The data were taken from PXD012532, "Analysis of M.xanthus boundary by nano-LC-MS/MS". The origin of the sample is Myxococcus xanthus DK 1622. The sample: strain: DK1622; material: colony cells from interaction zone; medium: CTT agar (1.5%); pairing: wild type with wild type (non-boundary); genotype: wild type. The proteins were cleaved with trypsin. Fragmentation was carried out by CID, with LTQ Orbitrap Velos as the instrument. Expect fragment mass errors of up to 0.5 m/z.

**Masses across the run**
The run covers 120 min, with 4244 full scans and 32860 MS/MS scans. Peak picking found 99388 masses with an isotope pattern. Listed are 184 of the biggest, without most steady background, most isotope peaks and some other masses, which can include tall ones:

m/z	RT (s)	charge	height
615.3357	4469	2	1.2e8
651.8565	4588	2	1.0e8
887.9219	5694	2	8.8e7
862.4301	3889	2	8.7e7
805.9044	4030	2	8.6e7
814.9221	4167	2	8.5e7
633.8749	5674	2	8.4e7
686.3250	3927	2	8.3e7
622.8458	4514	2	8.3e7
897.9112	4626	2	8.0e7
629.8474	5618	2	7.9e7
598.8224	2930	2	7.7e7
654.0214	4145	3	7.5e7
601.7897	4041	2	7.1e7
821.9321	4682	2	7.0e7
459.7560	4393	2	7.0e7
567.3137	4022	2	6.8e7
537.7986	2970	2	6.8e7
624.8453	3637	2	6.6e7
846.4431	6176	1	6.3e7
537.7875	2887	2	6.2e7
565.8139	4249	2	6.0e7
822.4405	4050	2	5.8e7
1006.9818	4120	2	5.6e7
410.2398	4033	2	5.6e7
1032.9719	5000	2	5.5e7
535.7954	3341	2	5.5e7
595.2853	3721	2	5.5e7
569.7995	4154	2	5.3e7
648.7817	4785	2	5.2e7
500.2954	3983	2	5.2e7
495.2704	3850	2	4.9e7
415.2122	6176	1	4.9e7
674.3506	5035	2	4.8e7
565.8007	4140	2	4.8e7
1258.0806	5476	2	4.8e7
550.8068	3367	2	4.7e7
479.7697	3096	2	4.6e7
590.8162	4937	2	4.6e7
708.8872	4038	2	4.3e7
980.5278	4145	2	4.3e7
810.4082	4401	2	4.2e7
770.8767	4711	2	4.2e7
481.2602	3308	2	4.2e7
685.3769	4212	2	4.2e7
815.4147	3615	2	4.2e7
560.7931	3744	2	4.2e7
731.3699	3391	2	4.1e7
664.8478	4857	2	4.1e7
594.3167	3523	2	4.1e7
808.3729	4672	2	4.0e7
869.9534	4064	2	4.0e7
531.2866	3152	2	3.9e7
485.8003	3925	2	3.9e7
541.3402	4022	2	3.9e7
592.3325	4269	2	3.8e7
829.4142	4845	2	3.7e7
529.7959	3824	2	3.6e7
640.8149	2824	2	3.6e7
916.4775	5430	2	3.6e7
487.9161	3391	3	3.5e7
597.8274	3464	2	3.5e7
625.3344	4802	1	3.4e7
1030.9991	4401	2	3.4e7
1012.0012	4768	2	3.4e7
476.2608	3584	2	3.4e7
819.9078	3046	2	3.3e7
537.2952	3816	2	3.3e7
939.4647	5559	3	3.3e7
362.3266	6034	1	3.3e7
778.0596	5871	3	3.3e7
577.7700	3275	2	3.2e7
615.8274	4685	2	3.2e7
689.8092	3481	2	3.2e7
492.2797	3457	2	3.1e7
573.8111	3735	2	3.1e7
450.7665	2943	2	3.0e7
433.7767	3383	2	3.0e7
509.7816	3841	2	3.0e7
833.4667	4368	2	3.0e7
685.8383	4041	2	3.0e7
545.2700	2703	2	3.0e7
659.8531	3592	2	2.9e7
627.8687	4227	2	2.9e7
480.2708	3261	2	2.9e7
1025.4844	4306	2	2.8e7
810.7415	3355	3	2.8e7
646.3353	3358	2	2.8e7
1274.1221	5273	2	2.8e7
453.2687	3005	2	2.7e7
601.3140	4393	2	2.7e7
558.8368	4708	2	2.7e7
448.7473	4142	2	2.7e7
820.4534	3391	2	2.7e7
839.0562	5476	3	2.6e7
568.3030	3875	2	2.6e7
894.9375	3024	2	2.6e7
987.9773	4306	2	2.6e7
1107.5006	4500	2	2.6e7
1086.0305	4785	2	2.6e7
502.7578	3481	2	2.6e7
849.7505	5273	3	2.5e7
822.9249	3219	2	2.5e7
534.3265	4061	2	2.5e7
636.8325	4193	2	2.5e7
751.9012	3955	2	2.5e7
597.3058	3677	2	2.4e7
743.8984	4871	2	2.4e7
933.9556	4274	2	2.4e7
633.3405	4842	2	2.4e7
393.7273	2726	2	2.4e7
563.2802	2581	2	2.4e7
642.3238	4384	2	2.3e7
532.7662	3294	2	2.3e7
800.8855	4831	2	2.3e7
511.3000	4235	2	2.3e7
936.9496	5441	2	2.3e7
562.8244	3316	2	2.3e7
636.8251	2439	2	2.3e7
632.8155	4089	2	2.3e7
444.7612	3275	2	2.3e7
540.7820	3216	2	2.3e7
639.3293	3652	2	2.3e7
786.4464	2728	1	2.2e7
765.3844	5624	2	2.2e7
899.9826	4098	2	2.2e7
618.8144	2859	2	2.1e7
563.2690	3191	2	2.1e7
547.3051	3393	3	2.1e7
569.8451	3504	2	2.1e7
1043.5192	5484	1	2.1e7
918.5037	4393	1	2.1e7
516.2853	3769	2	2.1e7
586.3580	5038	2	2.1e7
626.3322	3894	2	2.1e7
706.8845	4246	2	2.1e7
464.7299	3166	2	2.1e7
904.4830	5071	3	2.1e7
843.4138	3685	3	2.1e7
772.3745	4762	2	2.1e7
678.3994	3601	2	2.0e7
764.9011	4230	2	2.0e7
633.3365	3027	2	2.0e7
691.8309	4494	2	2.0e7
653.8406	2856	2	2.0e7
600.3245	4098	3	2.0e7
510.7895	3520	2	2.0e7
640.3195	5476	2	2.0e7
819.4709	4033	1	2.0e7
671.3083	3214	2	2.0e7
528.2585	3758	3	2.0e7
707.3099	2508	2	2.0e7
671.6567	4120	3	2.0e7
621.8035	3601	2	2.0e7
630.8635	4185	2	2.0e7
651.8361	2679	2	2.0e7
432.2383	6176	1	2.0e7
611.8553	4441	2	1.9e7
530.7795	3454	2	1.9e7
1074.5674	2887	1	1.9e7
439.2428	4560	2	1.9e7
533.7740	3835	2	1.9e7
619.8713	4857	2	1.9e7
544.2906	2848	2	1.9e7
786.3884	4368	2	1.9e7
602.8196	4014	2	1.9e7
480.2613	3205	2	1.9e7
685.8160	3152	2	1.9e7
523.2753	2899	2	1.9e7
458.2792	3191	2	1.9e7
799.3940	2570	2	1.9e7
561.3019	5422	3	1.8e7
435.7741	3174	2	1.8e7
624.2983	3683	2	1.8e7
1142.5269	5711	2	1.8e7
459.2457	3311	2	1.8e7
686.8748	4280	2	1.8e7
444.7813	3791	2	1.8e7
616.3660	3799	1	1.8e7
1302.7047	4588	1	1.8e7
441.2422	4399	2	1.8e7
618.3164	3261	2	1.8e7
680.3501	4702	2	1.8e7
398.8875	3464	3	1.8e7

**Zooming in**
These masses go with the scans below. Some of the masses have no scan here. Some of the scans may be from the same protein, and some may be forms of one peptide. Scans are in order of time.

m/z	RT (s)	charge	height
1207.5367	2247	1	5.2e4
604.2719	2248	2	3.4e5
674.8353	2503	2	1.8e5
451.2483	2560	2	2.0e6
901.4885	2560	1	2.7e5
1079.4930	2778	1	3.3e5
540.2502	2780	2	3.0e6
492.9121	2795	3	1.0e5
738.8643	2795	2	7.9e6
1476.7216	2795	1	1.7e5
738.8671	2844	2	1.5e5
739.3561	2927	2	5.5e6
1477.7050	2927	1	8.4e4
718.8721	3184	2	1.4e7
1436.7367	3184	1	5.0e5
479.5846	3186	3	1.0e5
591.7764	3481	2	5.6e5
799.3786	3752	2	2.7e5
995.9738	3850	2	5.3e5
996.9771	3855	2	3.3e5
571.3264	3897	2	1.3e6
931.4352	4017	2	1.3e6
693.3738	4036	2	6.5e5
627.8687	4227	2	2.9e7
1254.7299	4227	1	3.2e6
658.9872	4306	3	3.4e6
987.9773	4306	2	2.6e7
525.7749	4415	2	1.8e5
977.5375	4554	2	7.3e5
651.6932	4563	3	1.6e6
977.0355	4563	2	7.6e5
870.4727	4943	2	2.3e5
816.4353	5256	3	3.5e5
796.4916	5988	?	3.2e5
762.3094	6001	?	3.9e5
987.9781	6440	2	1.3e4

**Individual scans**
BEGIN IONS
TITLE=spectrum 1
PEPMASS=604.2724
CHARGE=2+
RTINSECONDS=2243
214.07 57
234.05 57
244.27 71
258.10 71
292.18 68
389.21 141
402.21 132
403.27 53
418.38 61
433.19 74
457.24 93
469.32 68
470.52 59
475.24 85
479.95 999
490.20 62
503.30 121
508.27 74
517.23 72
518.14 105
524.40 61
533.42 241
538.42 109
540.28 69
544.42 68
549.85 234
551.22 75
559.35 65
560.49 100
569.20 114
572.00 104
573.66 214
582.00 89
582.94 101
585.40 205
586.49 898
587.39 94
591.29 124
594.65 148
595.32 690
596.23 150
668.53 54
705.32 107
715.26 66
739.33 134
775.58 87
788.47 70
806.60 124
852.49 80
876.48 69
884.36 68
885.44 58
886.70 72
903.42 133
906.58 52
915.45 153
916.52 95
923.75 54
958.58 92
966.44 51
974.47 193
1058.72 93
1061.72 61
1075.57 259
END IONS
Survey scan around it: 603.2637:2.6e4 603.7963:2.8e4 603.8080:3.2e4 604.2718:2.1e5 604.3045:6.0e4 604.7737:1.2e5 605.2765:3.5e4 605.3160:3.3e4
Identified fragments: 234.05 is y2 +TN, 433.19 is y4 +QA, 591.29 is y6 +GT, 705.32 is y7 +N, 966.44 is y9 +C(+57.02)T, 402.21 is b4, 503.30 is b5 +T, 903.42 is b9, 974.47 is b10 +A, 1075.57 is b11 +T, 517.23 is y5-NH3, 788.47 is y8-H2O, 475.24 is a5, 595.32 is parent-H2O²⁺
Match: AGLC(+57.02)TNGTQATN, confident, 99%

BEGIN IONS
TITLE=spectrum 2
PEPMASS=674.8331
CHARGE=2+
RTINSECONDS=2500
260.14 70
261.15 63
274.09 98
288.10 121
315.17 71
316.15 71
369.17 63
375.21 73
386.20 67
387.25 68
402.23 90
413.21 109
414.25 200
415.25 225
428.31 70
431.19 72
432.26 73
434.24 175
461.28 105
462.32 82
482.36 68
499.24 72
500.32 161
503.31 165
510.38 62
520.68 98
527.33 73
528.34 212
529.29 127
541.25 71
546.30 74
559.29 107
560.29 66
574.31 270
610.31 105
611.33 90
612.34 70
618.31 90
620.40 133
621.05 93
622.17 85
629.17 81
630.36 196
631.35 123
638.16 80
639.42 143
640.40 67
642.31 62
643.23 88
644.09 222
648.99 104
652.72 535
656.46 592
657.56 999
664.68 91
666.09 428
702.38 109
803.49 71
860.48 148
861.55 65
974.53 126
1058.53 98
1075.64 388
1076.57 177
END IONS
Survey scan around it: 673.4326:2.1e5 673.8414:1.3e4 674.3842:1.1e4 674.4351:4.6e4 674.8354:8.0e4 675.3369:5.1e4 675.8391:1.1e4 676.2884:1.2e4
Identified fragments: 288.10 is y2 +LR, 402.23 is y3 +N, 503.31 is y4 +T, 574.31 is y5 +A, 702.38 is y6 +Q, 803.49 is y7 +T, 860.48 is y8 +G, 974.53 is y9 +N, 1075.64 is y10 +T, 618.31 is y11²⁺ +C(+57.02), 274.09 is b2 +LC(+57.02), 375.21 is b3 +T, 546.30 is b5 +NG, 1058.53 is y10-NH3, 630.36 is b6-NH3, 461.28 is a4, 666.09 is parent-H2O²⁺, 861.55 is y8+i, 1076.57 is y10+i
Match: LC(+57.02)TNGTQATNLR, confident, 99%

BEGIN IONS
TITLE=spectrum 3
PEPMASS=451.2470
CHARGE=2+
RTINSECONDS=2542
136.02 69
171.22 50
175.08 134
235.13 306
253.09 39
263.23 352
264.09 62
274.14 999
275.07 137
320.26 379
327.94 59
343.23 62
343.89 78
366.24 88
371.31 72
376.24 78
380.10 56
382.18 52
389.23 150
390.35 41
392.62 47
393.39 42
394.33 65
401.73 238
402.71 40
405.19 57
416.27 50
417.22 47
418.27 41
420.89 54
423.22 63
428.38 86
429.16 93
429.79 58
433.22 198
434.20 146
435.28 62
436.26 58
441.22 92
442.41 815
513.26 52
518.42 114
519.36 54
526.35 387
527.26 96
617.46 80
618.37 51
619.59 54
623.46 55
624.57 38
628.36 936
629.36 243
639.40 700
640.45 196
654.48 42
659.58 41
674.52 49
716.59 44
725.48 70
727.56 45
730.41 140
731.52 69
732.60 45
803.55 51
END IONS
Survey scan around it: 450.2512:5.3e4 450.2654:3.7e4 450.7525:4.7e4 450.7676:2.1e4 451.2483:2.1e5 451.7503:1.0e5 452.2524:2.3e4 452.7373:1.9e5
Identified fragments: 175.08 is y1 +R, 274.14 is y2 +V, 389.23 is y3 +D, 526.35 is y4 +H, 639.40 is y5 +L, 320.26 is y5²⁺, 401.73 is y6²⁺ +Y, 263.23 is b2 +VY, 376.24 is b3 +L, 513.26 is b4 +H, 628.36 is b5 +D, 371.31 is y3-H2O, 235.13 is a2, 442.41 is parent-H2O²⁺, 136.02 is imm Y, 390.35 is y3+i, 527.26 is y4+i, 629.36 is b5+i, 640.45 is y5+i
Match: VYLHDVR, confident, 99%

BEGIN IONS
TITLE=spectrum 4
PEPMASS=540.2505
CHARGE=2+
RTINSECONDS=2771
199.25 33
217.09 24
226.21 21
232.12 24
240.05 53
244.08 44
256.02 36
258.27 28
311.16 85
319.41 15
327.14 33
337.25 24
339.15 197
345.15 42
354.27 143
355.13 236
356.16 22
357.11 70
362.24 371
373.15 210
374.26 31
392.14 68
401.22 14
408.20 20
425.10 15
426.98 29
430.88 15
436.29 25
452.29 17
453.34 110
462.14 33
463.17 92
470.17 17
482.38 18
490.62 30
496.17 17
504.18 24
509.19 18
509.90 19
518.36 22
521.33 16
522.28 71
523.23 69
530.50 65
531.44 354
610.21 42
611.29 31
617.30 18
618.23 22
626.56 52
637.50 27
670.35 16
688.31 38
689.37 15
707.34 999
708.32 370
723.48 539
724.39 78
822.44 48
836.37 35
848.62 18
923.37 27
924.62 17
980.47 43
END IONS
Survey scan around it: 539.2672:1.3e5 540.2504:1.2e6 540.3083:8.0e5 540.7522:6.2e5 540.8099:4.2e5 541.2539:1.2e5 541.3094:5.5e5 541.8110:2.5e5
Identified fragments: 232.12 is y2 +GR, 392.14 is y3 +C(+57.02), 463.17 is y4 +A, 610.21 is y5 +F, 707.34 is y6 +P, 354.27 is y6²⁺, 836.37 is y7 +E, 923.37 is y8 +S, 462.14 is y8²⁺, 980.47 is y9 +G, 244.08 is b3 +VGS, 373.15 is b4 +E, 470.17 is b5 +P, 617.30 is b6 +F, 688.31 is b7 +A, 453.34 is y8-H2O²⁺, 226.21 is b3-H2O, 355.13 is b4-H2O, 345.15 is a4, 531.44 is parent-H2O²⁺, 374.26 is b4+i, 708.32 is y6+i
Match: VGSEPFAC(+57.02)GR, confident, 99%

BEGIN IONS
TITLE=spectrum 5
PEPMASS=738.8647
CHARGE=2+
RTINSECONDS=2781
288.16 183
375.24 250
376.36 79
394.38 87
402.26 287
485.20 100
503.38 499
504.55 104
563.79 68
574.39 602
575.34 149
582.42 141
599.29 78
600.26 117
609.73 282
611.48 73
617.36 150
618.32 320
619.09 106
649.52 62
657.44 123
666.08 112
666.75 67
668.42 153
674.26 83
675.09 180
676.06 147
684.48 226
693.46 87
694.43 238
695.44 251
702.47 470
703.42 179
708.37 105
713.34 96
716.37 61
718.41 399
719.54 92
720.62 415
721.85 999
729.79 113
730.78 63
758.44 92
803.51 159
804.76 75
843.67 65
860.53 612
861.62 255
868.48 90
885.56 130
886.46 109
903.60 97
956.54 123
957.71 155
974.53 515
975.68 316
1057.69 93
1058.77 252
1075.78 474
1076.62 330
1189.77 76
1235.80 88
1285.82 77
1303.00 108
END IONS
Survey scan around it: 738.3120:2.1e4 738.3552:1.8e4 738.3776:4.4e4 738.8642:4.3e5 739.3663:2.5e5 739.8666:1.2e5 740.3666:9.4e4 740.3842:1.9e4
Against scan 2, this peptide measures about 128.06 Da heavier. Shared peaks include scan 2's y4, y5, y6, y7, y8, y9, y10 and y11²⁺. Shifted by that mass: scan 2's b5 to 674.26 (b7 here).
Identified fragments: 288.16 is y2 +LR, 503.38 is y4 +TN, 574.39 is y5 +A, 702.47 is y6 +Q, 803.51 is y7 +T, 860.53 is y8 +G, 974.53 is y9 +N, 1075.78 is y10 +T, 1235.80 is y11 +C(+57.02), 618.32 is y11²⁺, 675.09 is y12²⁺ +L, 617.36 is b6, 674.26 is b7 +G, 903.60 is b9 +TQ, 1189.77 is b12 +ATN, 684.48 is y6-H2O, 666.08 is y12-H2O²⁺, 485.20 is b5-H2O, 599.29 is b6-H2O, 600.26 is b6-NH3, 657.44 is b7-NH3, 758.44 is b8-NH3, 885.56 is b9-H2O, 1285.82 is b13-NH3, 402.26 is b4 or y3, 956.54 is b10-H2O or y9-H2O, 1057.69 is y10-H2O or b11-H2O, 729.79 is parent-H2O²⁺, 504.55 is y4+i, 575.34 is y5+i, 861.62 is y8+i, 975.68 is y9+i, 1076.62 is y10+i
Match: AGLC(+57.02)TNGTQATNLR, confident, 99%

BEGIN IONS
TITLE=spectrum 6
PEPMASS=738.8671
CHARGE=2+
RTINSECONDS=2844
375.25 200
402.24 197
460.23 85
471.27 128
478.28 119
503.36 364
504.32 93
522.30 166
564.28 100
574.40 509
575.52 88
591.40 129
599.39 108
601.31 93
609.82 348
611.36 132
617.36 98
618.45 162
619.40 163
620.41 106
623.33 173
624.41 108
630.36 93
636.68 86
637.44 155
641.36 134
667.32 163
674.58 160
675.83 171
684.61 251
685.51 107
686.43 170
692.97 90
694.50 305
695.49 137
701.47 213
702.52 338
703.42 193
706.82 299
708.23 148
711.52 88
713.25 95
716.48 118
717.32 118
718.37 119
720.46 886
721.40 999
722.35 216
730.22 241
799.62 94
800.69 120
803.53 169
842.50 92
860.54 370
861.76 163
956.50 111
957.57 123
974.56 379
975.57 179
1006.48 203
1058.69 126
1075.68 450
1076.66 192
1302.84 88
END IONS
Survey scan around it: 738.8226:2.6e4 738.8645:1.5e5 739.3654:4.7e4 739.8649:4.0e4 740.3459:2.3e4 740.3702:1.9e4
The same precursor as scan 5. Recurring here: that scan's y4, y5, y6, y7, y8, y9, y10 and y11²⁺.
Identified fragments: 503.36 is y4, 574.40 is y5 +A, 702.52 is y6 +Q, 803.53 is y7 +T, 860.54 is y8 +G, 974.56 is y9 +N, 1075.68 is y10 +T, 618.45 is y11²⁺ +C(+57.02), 617.36 is b6, 842.50 is y8-H2O, 694.50 is y13-H2O²⁺, 599.39 is b6-H2O, 956.50 is b10-H2O, 402.24 is b4 or y3, 957.57 is y9-NH3 or b10-NH3, 730.22 is parent-H2O²⁺, 504.32 is y4+i, 575.52 is y5+i, 703.42 is y6+i, 975.57 is y9+i, 1076.66 is y10+i
Match: AGLC(+57.02)TNGTQATNLR, confident, 99%

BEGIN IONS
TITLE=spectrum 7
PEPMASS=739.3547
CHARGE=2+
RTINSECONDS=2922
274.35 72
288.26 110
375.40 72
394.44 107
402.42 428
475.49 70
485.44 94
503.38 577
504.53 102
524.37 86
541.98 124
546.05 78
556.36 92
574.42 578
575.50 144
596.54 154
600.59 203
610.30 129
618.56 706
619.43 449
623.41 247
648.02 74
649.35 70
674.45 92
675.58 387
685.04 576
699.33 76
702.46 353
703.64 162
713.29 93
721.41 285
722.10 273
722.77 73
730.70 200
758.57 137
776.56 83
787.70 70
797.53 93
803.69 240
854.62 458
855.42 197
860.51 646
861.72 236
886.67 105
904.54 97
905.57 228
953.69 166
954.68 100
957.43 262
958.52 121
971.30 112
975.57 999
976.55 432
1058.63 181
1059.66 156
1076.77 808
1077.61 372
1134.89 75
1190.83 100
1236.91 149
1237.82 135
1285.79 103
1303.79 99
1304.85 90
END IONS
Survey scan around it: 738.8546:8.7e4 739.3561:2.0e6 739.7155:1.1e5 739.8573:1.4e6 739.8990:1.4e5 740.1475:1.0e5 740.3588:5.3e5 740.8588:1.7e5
Relative to scan 6, the neutral mass is about 0.98 Da heavier. The peaks in common include scan 6's y5, y6, y7 and y8.
Identified fragments: 288.26 is y2 +LR, 574.42 is y5 +ATN, 702.46 is y6 +Q, 803.69 is y7 +T, 860.51 is y8 +G, 1076.77 is y10 +TN(+0.98), 1236.91 is y11 +C(+57.02), 618.56 is b6, 776.56 is b8 +GT, 904.54 is b9 +Q, 1190.83 is b12 +ATN, 1303.79 is b13 +L, 600.59 is b6-H2O, 758.57 is b8-H2O, 886.67 is b9-H2O, 1285.79 is b13-H2O, 475.49 is a5, 402.42 is y3 or b4, 485.44 is b5-H2O or y4-H2O, 503.38 is b5 or y4, 675.58 is y12²⁺ or b7, 975.57 is y9 or b10, 1058.63 is b11-H2O or y10-H2O, 730.70 is parent-H2O²⁺, 575.50 is y5+i, 703.64 is y6+i, 1077.61 is y10+i, 1237.82 is y11+i, 1304.85 is b13+i
Match: AGLC(+57.02)TN(+0.98)GTQATNLR, fairly confident, 95%

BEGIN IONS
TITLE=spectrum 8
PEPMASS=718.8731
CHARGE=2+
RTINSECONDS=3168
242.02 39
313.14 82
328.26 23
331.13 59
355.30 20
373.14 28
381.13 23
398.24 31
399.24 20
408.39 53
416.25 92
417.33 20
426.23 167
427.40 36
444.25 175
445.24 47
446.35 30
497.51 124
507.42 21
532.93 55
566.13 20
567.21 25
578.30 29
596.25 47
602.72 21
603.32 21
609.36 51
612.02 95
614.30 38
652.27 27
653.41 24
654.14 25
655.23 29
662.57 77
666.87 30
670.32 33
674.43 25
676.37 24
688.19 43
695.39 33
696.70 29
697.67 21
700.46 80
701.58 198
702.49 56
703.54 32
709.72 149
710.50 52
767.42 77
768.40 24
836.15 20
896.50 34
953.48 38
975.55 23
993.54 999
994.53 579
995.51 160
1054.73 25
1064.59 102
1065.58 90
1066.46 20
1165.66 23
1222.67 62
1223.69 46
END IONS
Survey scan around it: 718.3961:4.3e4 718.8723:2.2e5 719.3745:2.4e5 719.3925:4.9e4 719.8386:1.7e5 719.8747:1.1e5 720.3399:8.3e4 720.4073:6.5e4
Identified fragments: 446.35 is y4, 609.36 is y5 +Y, 767.42 is y7 +GT, 896.50 is y8 +E, 993.54 is y9 +P, 497.51 is y9²⁺, 1064.59 is y10 +A, 532.93 is y10²⁺, 1165.66 is y11 +T, 1222.67 is y12 +G, 612.02 is y12²⁺, 444.25 is b5, 670.32 is b7 +PE, 328.26 is y3-NH3, 975.55 is y9-H2O, 355.30 is b4-H2O, 426.23 is b5-H2O, 652.27 is b7-H2O, 416.25 is a5, 709.72 is parent-H2O²⁺, 427.40 is b5-H2O+i, 445.24 is b5+i, 768.40 is y7+i, 994.53 is y9+i, 1223.69 is y12+i
Match: ITGTAPEGTYTGLR, confident, 99%

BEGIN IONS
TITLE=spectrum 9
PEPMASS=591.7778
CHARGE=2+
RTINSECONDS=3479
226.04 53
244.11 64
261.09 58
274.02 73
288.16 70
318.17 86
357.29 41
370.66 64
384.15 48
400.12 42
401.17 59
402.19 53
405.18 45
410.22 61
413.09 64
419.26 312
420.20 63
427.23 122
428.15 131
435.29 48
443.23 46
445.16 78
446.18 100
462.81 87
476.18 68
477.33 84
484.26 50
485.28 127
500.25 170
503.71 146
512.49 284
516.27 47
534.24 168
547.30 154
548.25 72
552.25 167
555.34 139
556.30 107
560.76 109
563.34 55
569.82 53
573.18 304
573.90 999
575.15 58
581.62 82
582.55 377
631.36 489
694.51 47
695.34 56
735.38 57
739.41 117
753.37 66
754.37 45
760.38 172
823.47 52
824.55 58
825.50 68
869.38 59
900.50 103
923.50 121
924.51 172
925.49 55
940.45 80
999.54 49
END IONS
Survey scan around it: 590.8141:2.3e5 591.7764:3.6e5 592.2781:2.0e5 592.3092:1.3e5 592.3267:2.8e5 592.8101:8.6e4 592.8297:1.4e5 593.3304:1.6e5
Identified fragments: 288.16 is y2 +LR, 534.24 is y4 +MD, 631.36 is y5 +P, 760.38 is y6 +E, 923.50 is y7 +Y, 563.34 is y9²⁺ +TT, 552.25 is b5, 516.27 is y4-H2O, 503.71 is y8-H2O²⁺, 405.18 is b4-H2O, 582.55 is parent-H2O²⁺
Match: GTTYEPMDLR, confident, 98%

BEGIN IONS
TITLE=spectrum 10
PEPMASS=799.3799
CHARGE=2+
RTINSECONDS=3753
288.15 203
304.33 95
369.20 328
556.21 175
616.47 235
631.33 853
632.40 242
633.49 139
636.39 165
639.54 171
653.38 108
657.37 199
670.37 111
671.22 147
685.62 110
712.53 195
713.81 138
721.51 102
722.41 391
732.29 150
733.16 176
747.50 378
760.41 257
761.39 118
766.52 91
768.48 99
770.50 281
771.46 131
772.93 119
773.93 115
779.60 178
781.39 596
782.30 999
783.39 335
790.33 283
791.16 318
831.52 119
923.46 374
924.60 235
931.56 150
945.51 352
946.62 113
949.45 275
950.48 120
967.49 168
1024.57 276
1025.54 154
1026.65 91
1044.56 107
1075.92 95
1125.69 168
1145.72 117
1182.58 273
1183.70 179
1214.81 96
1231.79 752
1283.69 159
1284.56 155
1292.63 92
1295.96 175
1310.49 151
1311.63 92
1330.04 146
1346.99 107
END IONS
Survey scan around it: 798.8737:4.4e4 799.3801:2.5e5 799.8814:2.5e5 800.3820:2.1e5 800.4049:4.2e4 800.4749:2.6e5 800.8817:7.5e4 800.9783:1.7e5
Relative to scan 9, the neutral mass is about 415.20 Da heavier. The peaks in common include that scan's y2, y5, y6 and y7. Shifted by that mass: scan 9's b5 to 967.49 (b10 here).
Identified fragments: 288.15 is y2 +LR, 631.33 is y5 +PMD, 760.41 is y6 +E, 923.46 is y7 +Y, 1024.57 is y8 +T, 1125.69 is y9 +T, 1182.58 is y10 +G, 1283.69 is y11 +T, 721.51 is y13²⁺ +GT, 967.49 is b10, 1310.49 is b13 +PMD, 556.21 is b7-H2O, 657.37 is b8-H2O, 949.45 is b10-H2O, 1292.63 is b13-H2O, 790.33 is parent-H2O²⁺, 632.40 is y5+i, 761.39 is y6+i, 924.60 is y7+i, 950.48 is b10-H2O+i, 1025.54 is y8+i, 1183.70 is y10+i, 1284.56 is y11+i, 1311.63 is b13+i
Match: GVGTTGTTYEPMDLR, confident, 99%

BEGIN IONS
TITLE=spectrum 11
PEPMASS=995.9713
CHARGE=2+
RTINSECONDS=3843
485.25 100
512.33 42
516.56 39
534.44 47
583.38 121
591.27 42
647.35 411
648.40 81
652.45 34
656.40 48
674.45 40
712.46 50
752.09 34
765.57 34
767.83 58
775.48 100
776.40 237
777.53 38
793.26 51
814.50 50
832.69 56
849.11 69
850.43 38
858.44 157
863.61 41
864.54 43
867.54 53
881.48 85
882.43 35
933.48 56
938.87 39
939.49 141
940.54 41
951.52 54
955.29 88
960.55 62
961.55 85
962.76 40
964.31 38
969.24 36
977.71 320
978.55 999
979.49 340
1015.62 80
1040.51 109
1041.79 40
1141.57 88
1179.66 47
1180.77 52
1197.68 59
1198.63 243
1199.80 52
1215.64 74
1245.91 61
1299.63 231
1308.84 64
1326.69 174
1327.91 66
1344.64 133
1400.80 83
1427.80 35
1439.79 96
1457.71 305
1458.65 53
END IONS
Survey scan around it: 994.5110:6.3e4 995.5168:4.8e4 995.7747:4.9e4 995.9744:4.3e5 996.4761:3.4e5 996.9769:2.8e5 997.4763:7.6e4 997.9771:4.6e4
Identified fragments: 647.35 is y5, 776.40 is y6 +E, 939.49 is y7 +Y, 1040.51 is y8 +T, 1141.57 is y9 +T, 1198.63 is y10 +G, 1299.63 is y11 +T, 1400.80 is y12 +T, 1457.71 is y13 +G, 534.44 is b5, 591.27 is b6 +G, 850.43 is b9 +TTG, 951.52 is b10 +T, 1215.64 is b12 +TY, 1344.64 is b13 +E, 674.45 is b7-H2O, 775.48 is b8-H2O, 933.48 is b10-H2O, 1197.68 is b12-H2O, 1326.69 is b13-H2O, 765.57 is a8, 648.40 is y5+i, 777.53 is y6+i, 940.54 is y7+i, 1199.80 is y10+i, 1458.65 is y13+i
Match: IYTGVGTTGTTYEPM(+15.99)DLR, confident, 99%

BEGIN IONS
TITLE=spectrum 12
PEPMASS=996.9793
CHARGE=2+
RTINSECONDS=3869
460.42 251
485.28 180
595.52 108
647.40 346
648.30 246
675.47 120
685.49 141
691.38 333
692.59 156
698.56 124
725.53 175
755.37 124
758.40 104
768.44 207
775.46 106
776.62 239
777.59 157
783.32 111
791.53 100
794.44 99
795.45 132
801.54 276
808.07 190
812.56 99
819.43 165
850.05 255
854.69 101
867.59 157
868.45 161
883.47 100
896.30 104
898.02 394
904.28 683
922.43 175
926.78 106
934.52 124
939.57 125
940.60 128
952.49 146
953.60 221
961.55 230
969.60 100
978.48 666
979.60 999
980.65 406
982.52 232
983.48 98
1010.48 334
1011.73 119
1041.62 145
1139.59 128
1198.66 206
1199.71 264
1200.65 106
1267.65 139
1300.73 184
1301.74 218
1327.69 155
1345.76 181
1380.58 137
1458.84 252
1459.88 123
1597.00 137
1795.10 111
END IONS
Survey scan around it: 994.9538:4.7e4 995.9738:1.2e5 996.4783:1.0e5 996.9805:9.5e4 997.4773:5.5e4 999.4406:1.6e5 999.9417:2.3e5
Identified fragments: 647.40 is y5, 776.62 is y6 +E, 939.57 is y7 +Y, 1198.66 is y10 +GTT, 758.40 is y6-H2O, 922.43 is y7-NH3, 775.46 is b8-H2O
Match: IYTGVGTTGTTYEPM(+15.99)DLR selected as M+2, leaning, 75%

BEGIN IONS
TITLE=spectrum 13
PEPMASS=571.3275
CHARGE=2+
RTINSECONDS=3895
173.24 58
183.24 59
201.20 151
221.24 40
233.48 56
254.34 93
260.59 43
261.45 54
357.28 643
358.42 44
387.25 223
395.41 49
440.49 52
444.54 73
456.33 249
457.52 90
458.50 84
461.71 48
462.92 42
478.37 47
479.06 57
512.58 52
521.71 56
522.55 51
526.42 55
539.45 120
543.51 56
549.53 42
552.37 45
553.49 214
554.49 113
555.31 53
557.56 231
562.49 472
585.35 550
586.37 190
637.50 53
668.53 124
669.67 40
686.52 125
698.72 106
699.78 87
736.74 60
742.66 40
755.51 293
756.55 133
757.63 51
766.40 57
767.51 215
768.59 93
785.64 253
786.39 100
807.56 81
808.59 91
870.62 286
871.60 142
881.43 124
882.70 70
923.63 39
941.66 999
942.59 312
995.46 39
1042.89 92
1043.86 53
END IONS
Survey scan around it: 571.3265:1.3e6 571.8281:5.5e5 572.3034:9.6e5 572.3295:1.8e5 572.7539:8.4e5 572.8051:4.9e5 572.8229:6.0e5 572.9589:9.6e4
Identified fragments: 357.28 is y3 +PLK, 456.33 is y4 +V, 585.35 is y5 +E, 698.72 is y6 +I, 755.51 is y7 +G, 870.62 is y8 +D, 941.66 is y9 +A, 1042.89 is y10 +T, 201.20 is b2 +VT, 387.25 is b4 +AD, 557.56 is b6 +GI, 686.52 is b7 +E, 785.64 is b8 +V, 882.70 is b9 +P, 995.46 is b10 +L, 923.63 is y9-H2O, 183.24 is b2-H2O, 254.34 is b3-H2O, 539.45 is b6-H2O, 668.53 is b7-H2O, 767.51 is b8-H2O, 173.24 is a2, 562.49 is parent-H2O²⁺, 358.42 is y3+i, 457.52 is y4+i, 586.37 is y5+i, 669.67 is b7-H2O+i, 756.55 is y7+i, 768.59 is b8-H2O+i, 871.60 is y8+i, 942.59 is y9+i, 1043.86 is y10+i
Match: VTADGIEVPLK, confident, 99%

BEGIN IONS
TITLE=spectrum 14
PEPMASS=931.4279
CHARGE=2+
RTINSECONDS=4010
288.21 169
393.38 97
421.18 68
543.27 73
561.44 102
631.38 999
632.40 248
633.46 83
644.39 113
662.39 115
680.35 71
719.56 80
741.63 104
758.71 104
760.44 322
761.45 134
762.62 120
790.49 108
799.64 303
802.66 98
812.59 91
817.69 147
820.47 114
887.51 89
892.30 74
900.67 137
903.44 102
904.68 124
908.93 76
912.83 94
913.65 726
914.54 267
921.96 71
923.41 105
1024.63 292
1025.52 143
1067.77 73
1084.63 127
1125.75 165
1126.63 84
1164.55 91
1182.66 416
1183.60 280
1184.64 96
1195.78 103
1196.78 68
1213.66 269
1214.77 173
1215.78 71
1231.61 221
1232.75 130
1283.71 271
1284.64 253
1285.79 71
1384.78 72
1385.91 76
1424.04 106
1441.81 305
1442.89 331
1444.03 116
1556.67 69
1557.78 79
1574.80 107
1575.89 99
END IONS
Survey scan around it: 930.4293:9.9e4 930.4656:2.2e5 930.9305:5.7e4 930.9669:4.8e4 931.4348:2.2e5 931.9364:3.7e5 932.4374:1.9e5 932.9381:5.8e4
Compared with scan 10, this peptide measures about 264.10 Da heavier. Recurring here: that scan's y2, y5, y6, y8, y9, y10 and y11. Moved by the same mass: that scan's b10 to 1231.61 (b12 here), b13 to 1574.80 (b15 here).
Identified fragments: 288.21 is y2 +LR, 631.38 is y5 +PMD, 760.44 is y6 +E, 1024.63 is y8 +TY, 1125.75 is y9 +T, 1182.66 is y10 +G, 1283.71 is y11 +T, 1384.78 is y12 +T, 1441.81 is y13 +G, 799.64 is y15²⁺ +GV, 421.18 is b4, 680.35 is b7 +GTT, 1231.61 is b12, 1574.80 is b15 +PMD, 790.49 is y15-H2O²⁺, 561.44 is b6-H2O, 662.39 is b7-H2O, 820.47 is b9-H2O, 1084.63 is b11-H2O, 1213.66 is b12-H2O, 1556.67 is b15-H2O, 1557.78 is b15-NH3, 393.38 is a4, 632.40 is y5+i, 761.45 is y6+i, 1025.52 is y8+i, 1126.63 is y9+i, 1183.60 is y10+i, 1214.77 is b12-H2O+i, 1232.75 is b12+i, 1284.64 is y11+i, 1385.91 is y12+i, 1442.89 is y13+i, 1575.89 is b15+i
Match: YTGVGTTGTTYEPMDLR, confident, 99%

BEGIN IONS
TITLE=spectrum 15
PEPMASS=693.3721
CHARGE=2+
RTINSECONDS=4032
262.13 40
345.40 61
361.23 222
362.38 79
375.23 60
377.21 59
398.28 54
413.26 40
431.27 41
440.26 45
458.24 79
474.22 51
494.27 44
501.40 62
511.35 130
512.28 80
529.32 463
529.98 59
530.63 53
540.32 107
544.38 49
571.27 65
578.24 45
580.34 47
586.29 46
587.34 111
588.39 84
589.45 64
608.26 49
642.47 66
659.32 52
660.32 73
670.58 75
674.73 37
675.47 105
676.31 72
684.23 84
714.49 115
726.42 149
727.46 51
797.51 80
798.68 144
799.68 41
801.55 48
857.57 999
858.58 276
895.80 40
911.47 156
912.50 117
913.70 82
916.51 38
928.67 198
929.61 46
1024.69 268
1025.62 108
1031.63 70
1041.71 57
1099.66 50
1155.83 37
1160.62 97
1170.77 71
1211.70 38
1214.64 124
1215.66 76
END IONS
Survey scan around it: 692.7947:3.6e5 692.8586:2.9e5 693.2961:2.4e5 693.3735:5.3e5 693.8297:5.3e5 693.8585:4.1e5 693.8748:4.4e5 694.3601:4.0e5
Identified fragments: 857.57 is y8, 928.67 is y9 +A, 1041.71 is y10 +L, 1170.77 is y11 +E, 458.24 is b4, 529.32 is b5 +A, 911.47 is y9-NH3, 1024.69 is y10-NH3, 440.26 is b4-H2O, 511.35 is b5-H2O, 608.26 is b6-H2O, 501.40 is a5, 1211.70 is a12, 684.23 is parent-H2O²⁺, 858.58 is y8+i, 912.50 is y9-NH3+i, 929.61 is y9+i, 1025.62 is y10-NH3+i
Match: SQELAPGPQAFIK, fairly confident, 90%

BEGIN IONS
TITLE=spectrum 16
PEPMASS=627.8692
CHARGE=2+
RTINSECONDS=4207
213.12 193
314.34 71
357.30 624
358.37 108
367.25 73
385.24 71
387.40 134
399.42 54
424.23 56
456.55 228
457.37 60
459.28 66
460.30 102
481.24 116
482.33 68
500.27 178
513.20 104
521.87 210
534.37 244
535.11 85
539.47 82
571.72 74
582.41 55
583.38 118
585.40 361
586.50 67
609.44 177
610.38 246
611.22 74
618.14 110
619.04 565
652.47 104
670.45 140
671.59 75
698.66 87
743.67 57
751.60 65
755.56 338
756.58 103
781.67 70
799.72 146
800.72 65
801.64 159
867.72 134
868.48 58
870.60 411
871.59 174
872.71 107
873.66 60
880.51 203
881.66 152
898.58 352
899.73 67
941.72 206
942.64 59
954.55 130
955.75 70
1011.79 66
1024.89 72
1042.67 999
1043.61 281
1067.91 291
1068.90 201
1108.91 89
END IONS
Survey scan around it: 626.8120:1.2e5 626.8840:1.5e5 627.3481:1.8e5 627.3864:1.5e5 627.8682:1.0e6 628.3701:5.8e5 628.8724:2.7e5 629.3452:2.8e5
Compared with scan 13, the neutral mass is about 113.08 Da heavier. Shared peaks include scan 13's y3, y5, y6, y7, y8, y9 and y10. Shifted by that mass: that scan's b2 to 314.34 (b3 here), b4 to 500.27 (b5 here), b6 to 670.45 (b7 here), b8 to 898.58 (b9 here).
Identified fragments: 357.30 is y3 +PLK, 585.40 is y5 +EV, 698.66 is y6 +I, 755.56 is y7 +G, 870.60 is y8 +D, 941.72 is y9 +A, 1042.67 is y10 +T, 521.87 is y10²⁺, 213.12 is b2 +LV, 314.34 is b3 +T, 385.24 is b4 +A, 500.27 is b5 +D, 670.45 is b7 +GI, 898.58 is b9 +EV, 367.25 is b4-H2O, 652.47 is b7-H2O, 880.51 is b9-H2O, 619.04 is parent-H2O²⁺, 358.37 is y3+i, 586.50 is y5+i, 671.59 is b7+i, 756.58 is y7+i, 871.59 is y8+i, 899.73 is b9+i, 942.64 is y9+i, 1043.61 is y10+i
Match: LVTADGIEVPLK, confident, 99%

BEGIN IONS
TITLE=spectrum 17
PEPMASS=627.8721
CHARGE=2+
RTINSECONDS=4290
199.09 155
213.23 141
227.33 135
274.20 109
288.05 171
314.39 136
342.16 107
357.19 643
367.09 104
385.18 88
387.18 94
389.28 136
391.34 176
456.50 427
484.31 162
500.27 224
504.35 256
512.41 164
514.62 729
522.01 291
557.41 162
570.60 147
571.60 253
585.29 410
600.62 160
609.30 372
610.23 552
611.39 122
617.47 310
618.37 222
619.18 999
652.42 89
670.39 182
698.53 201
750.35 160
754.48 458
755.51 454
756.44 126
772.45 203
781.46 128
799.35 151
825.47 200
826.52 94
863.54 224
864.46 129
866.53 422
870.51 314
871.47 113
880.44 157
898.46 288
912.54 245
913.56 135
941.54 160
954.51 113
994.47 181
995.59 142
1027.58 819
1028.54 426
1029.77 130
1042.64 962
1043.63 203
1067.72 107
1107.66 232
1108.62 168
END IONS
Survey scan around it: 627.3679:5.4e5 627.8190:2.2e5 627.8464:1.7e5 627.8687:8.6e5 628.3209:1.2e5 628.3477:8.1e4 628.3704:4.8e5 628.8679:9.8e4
Same precursor as scan 16. The peaks in common include scan 16's y3, y5, y6, y7, y8, y9, y10 and y10²⁺.
Identified fragments: 357.19 is y3 +PLK, 456.50 is y4 +V, 585.29 is y5 +E, 698.53 is y6 +I, 755.51 is y7 +G, 870.51 is y8 +D, 941.54 is y9 +A, 1042.64 is y10 +T, 522.01 is y10²⁺, 213.23 is b2 +LV, 385.18 is b4 +TA, 500.27 is b5 +D, 557.41 is b6 +G, 670.39 is b7 +I, 799.35 is b8 +E, 898.46 is b9 +V, 652.42 is b7-H2O, 781.46 is b8-H2O, 880.44 is b9-H2O, 619.18 is parent-H2O²⁺, 756.44 is y7+i, 871.47 is y8+i, 1043.63 is y10+i
Match: LVTADGIEVPLK, confident, 99%

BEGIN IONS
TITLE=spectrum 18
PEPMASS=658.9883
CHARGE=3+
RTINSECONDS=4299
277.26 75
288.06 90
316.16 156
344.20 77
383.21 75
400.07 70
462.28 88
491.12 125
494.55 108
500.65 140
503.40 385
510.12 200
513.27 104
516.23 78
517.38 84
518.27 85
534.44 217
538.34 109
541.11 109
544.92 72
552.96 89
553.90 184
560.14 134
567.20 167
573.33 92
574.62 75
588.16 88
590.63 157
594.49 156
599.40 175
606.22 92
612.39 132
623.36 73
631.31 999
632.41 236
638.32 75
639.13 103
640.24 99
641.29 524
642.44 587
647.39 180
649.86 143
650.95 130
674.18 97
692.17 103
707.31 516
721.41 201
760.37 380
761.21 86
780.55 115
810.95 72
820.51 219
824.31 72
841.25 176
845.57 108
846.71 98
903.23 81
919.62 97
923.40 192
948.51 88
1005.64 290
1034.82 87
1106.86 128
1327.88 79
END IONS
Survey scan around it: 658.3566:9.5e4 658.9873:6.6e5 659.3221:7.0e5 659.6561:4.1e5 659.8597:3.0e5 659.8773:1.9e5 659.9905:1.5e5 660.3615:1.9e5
Compared with scan 11, the neutral mass is about 15.98 Da lighter. Moved by the same mass: scan 11's y5 to 631.31, y6 to 760.37, y7 to 923.40.
Identified fragments: 288.06 is y2 +LR, 631.31 is y5 +PMD, 316.16 is y5²⁺, 760.37 is y6 +E, 923.40 is y7 +Y, 462.28 is y7²⁺, 642.44 is y11²⁺, 277.26 is b2 +IY, 573.33 is b6-H2O, 599.40 is b12-H2O²⁺, 534.44 is b5 or y4, 721.41 is y13²⁺ or b14²⁺, 632.41 is y5+i, 761.21 is y6+i
Match: IYTGVGTTGTTYEPMDLR, fairly confident, 90%

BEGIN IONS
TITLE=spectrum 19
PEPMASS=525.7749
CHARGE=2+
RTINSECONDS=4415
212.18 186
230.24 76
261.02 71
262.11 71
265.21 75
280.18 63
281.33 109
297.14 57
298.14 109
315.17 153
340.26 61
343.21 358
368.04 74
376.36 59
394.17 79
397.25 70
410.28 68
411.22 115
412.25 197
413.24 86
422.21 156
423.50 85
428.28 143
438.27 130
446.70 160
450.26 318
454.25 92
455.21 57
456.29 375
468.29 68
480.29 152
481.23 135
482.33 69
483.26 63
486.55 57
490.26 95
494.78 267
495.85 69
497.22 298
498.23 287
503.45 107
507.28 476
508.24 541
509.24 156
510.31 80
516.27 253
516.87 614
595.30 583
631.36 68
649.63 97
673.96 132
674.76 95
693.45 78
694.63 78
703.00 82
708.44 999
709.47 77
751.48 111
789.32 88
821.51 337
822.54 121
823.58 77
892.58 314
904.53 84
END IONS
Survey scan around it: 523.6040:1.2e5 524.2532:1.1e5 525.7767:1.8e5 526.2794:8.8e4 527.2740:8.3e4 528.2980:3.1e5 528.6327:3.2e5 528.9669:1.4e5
Identified fragments: 480.29 is y4, 595.30 is y5 +D, 298.14 is y5²⁺, 708.44 is y6 +L, 821.51 is y7 +L, 411.22 is y7²⁺, 892.58 is y8 +A, 446.70 is y8²⁺, 497.22 is y9²⁺ +T, 230.24 is b3 +GTA, 343.21 is b4 +L, 456.29 is b5 +L, 789.32 is b8 +DFA, 904.53 is b9 +D, 212.18 is b3-H2O, 438.27 is b5-H2O, 428.28 is a5, 315.17 is y3-H2O or a4, 516.87 is parent-H2O²⁺, 709.47 is y6+i, 822.54 is y7+i
Match: GTALLDFADK, confident, 99%

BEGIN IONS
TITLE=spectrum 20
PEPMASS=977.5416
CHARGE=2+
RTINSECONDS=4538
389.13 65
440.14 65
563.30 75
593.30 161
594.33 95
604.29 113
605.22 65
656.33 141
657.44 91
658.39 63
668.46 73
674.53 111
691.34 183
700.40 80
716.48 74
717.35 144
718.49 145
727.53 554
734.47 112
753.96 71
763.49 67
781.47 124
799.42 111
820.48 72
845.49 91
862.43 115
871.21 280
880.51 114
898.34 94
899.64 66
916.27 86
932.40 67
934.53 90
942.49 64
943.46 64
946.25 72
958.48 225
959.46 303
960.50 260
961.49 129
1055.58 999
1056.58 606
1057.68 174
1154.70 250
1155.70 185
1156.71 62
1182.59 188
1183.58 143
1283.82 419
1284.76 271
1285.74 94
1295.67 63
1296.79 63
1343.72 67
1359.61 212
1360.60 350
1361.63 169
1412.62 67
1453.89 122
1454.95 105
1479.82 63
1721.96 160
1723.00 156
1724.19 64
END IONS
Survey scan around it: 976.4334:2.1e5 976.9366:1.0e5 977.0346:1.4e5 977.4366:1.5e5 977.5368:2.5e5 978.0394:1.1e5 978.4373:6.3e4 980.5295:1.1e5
Identified fragments: 604.29 is y5, 717.35 is y6 +L, 845.49 is y7 +K, 958.48 is y8 +L, 1055.58 is y9 +P, 1154.70 is y10 +V, 1283.82 is y11 +E, 1453.89 is y13 +GI, 727.53 is y13²⁺, 820.48 is y15²⁺ +AD, 871.21 is y16²⁺ +T, 799.42 is b8, 1721.96 is b16, 700.40 is y6-NH3, 718.49 is y13-H2O²⁺, 781.47 is b8-H2O, 880.51 is b9-H2O, 1056.58 is y9+i, 1155.70 is y10+i, 1284.76 is y11+i, 1454.95 is y13+i, 1723.00 is b16+i
Match: LVTADGIEVPLKLEQDGR selected as M+1, confident, 99%

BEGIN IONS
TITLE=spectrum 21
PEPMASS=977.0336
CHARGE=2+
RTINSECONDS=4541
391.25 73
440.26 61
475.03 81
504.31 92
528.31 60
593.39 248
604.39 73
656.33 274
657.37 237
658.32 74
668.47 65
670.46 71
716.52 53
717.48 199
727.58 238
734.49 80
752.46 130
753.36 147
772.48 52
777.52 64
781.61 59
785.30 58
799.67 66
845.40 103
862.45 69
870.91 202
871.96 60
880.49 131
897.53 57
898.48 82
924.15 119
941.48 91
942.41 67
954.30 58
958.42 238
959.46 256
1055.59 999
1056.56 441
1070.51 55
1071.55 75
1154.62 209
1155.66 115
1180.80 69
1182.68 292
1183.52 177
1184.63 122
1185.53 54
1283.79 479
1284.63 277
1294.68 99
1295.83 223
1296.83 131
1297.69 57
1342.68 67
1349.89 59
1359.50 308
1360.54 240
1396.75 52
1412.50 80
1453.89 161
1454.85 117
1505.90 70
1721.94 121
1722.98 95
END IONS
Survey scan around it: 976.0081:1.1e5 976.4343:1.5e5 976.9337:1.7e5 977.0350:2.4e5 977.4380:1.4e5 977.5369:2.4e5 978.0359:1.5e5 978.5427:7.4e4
Compared with scan 17, this peptide measures about 698.32 Da heavier. The peaks in common include that scan's b7 and b9. Moved by the same mass: scan 17's y3 to 1055.59 (y9 here), y4 to 1154.62 (y10 here), y5 to 1283.79 (y11 here), y6 to 1396.75 (y12 here), y7 to 1453.89 (y13 here).
Identified fragments: 475.03 is y4, 604.39 is y5 +E, 717.48 is y6 +L, 845.40 is y7 +K, 958.42 is y8 +L, 1055.59 is y9 +P, 528.31 is y9²⁺, 1154.62 is y10 +V, 1283.79 is y11 +E, 1396.75 is y12 +I, 1453.89 is y13 +G, 727.58 is y13²⁺, 870.91 is y16²⁺ +TAD, 670.46 is b7, 898.48 is b9 +EV, 1349.89 is b13, 1721.94 is b16 +EQD, 941.48 is y8-NH3, 781.61 is b8-H2O, 880.49 is b9-H2O, 942.41 is y8-NH3+i, 1056.56 is y9+i, 1155.66 is y10+i, 1284.63 is y11+i, 1454.85 is y13+i, 1722.98 is b16+i
Match: LVTADGIEVPLKLEQDGR, confident, 99%

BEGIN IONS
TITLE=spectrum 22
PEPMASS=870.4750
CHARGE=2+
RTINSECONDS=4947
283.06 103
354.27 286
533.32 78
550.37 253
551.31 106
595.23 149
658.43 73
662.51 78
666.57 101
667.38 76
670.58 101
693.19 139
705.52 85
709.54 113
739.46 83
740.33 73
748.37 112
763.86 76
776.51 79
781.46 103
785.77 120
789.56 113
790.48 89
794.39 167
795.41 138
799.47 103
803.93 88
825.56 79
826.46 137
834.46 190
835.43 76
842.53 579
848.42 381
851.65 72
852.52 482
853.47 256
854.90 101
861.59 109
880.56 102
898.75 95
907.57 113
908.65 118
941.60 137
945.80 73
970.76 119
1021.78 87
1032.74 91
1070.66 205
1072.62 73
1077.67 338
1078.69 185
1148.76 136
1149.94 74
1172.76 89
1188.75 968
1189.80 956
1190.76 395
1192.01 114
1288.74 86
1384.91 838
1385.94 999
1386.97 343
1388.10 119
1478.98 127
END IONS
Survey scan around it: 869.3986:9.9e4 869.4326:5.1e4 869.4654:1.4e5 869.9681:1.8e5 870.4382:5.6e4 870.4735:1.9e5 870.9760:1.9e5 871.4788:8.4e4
Relative to scan 21, this peptide measures about 213.12 Da lighter. Shared peaks include scan 21's b7 and b9. Shifted by that mass: scan 21's y9 to 842.53 (y7 here), y10 to 941.60 (y8 here), y11 to 1070.66 (y9 here).
Identified fragments: 842.53 is y7, 941.60 is y8 +V, 1070.66 is y9 +E, 670.58 is b7, 799.47 is b8 +E, 898.75 is b9 +V, 1478.98 is b14, 825.56 is y7-NH3, 781.46 is b8-H2O, 880.56 is b9-H2O, 861.59 is parent-H2O²⁺
Match: LVTADGIEVPLKLEQD, leaning, 65%

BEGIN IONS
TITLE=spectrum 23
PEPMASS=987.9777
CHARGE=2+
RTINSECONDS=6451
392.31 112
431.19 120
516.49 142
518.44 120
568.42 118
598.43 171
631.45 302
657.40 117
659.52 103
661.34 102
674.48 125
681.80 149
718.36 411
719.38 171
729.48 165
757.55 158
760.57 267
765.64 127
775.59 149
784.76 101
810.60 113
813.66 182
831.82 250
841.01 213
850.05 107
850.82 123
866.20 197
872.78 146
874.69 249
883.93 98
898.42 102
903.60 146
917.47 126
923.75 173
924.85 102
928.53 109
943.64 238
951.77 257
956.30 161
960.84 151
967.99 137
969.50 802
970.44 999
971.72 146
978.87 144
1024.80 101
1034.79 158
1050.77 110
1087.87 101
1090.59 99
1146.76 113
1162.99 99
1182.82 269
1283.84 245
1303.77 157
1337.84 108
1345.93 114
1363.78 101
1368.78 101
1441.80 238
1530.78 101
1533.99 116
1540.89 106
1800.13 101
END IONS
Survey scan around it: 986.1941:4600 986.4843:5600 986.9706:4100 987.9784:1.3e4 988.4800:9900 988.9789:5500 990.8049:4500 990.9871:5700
The same neutral mass as scan 18, at another charge, but 36 min later. Shared peaks include that scan's y5, y6 and y7.
Identified fragments: 631.45 is y5, 760.57 is y6 +E, 923.75 is y7 +Y, 1024.80 is y8 +T, 1182.82 is y10 +GT, 1283.84 is y11 +T, 1540.89 is y14 +VGT, 850.05 is y16²⁺ +TG, 951.77 is b10, 674.48 is b7-H2O, 775.59 is b8-H2O, 1034.79 is b11-H2O, 765.64 is a8, 516.49 is b5-H2O or y4-H2O, 1441.80 is y13 or b14, 924.85 is y7+i
Match: IYTGVGTTGTTYEPMDLR, confident, 99%

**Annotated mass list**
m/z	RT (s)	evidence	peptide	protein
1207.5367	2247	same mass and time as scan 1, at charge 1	AGLC(+57.02)TNGTQATN	Lipoprotein (Q1DDN6)
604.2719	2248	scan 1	AGLC(+57.02)TNGTQATN	Lipoprotein (Q1DDN6)
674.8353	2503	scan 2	LC(+57.02)TNGTQATNLR	Lipoprotein (Q1DDN6)
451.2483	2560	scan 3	VYLHDVR	Lipoprotein (Q1DDN6)
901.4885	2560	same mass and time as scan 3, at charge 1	VYLHDVR	Lipoprotein (Q1DDN6)
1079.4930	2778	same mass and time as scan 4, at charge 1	VGSEPFAC(+57.02)GR	Lipoprotein (Q1DDN6)
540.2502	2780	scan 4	VGSEPFAC(+57.02)GR	Lipoprotein (Q1DDN6)
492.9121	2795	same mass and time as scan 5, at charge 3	AGLC(+57.02)TNGTQATNLR	Lipoprotein (Q1DDN6)
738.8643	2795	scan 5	AGLC(+57.02)TNGTQATNLR	Lipoprotein (Q1DDN6)
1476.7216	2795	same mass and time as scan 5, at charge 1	AGLC(+57.02)TNGTQATNLR	Lipoprotein (Q1DDN6)
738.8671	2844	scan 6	AGLC(+57.02)TNGTQATNLR	Lipoprotein (Q1DDN6)
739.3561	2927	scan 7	AGLC(+57.02)TN(+0.98)GTQATNLR	Lipoprotein (Q1DDN6)
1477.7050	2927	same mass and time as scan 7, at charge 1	AGLC(+57.02)TN(+0.98)GTQATNLR	Lipoprotein (Q1DDN6)
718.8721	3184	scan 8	ITGTAPEGTYTGLR	Lipoprotein (Q1DDN6)
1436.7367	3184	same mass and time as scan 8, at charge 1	ITGTAPEGTYTGLR	Lipoprotein (Q1DDN6)
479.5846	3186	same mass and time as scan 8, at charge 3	ITGTAPEGTYTGLR	Lipoprotein (Q1DDN6)
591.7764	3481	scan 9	GTTYEPMDLR	Lipoprotein (Q1DDN6)
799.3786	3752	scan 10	GVGTTGTTYEPMDLR	Lipoprotein (Q1DDN6)
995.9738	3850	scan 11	IYTGVGTTGTTYEPM(+15.99)DLR	Lipoprotein (Q1DDN6)
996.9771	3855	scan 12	IYTGVGTTGTTYEPM(+15.99)DLR selected as M+2 (uncertain)	Lipoprotein (Q1DDN6), if the peptide is right
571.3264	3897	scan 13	VTADGIEVPLK	Lipoprotein (Q1DDN6)
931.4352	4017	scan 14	YTGVGTTGTTYEPMDLR	Lipoprotein (Q1DDN6)
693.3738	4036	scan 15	SQELAPGPQAFIK	Lipoprotein (Q1DDN6)
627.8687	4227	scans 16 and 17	LVTADGIEVPLK	Lipoprotein (Q1DDN6)
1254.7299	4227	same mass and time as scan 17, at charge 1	LVTADGIEVPLK	Lipoprotein (Q1DDN6)
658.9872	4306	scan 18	IYTGVGTTGTTYEPMDLR	Lipoprotein (Q1DDN6)
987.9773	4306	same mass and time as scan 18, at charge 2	IYTGVGTTGTTYEPMDLR	Lipoprotein (Q1DDN6)
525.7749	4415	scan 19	GTALLDFADK	Lipoprotein (Q1DDN6)
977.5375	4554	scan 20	LVTADGIEVPLKLEQDGR selected as M+1	Lipoprotein (Q1DDN6)
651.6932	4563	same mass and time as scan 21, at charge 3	LVTADGIEVPLKLEQDGR	Lipoprotein (Q1DDN6)
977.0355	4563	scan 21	LVTADGIEVPLKLEQDGR	Lipoprotein (Q1DDN6)
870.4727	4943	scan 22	LVTADGIEVPLKLEQD (uncertain)	Lipoprotein (Q1DDN6), if the peptide is right
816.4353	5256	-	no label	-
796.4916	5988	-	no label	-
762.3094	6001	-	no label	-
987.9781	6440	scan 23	IYTGVGTTGTTYEPMDLR	Lipoprotein (Q1DDN6)

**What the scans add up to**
- Scans 1, 2, 3, 4, 5, 6, 7, 8, 9, 10, 11, 13, 14, 15, 16, 17, 18, 19, 20, 21 and 23: 15 peptides of Lipoprotein (MXAN_0976, Q1DDN6). These scans cover residues 62-114, 119-156 and 297-309 of its 311 residues. Scans 12 and 22 may belong here too.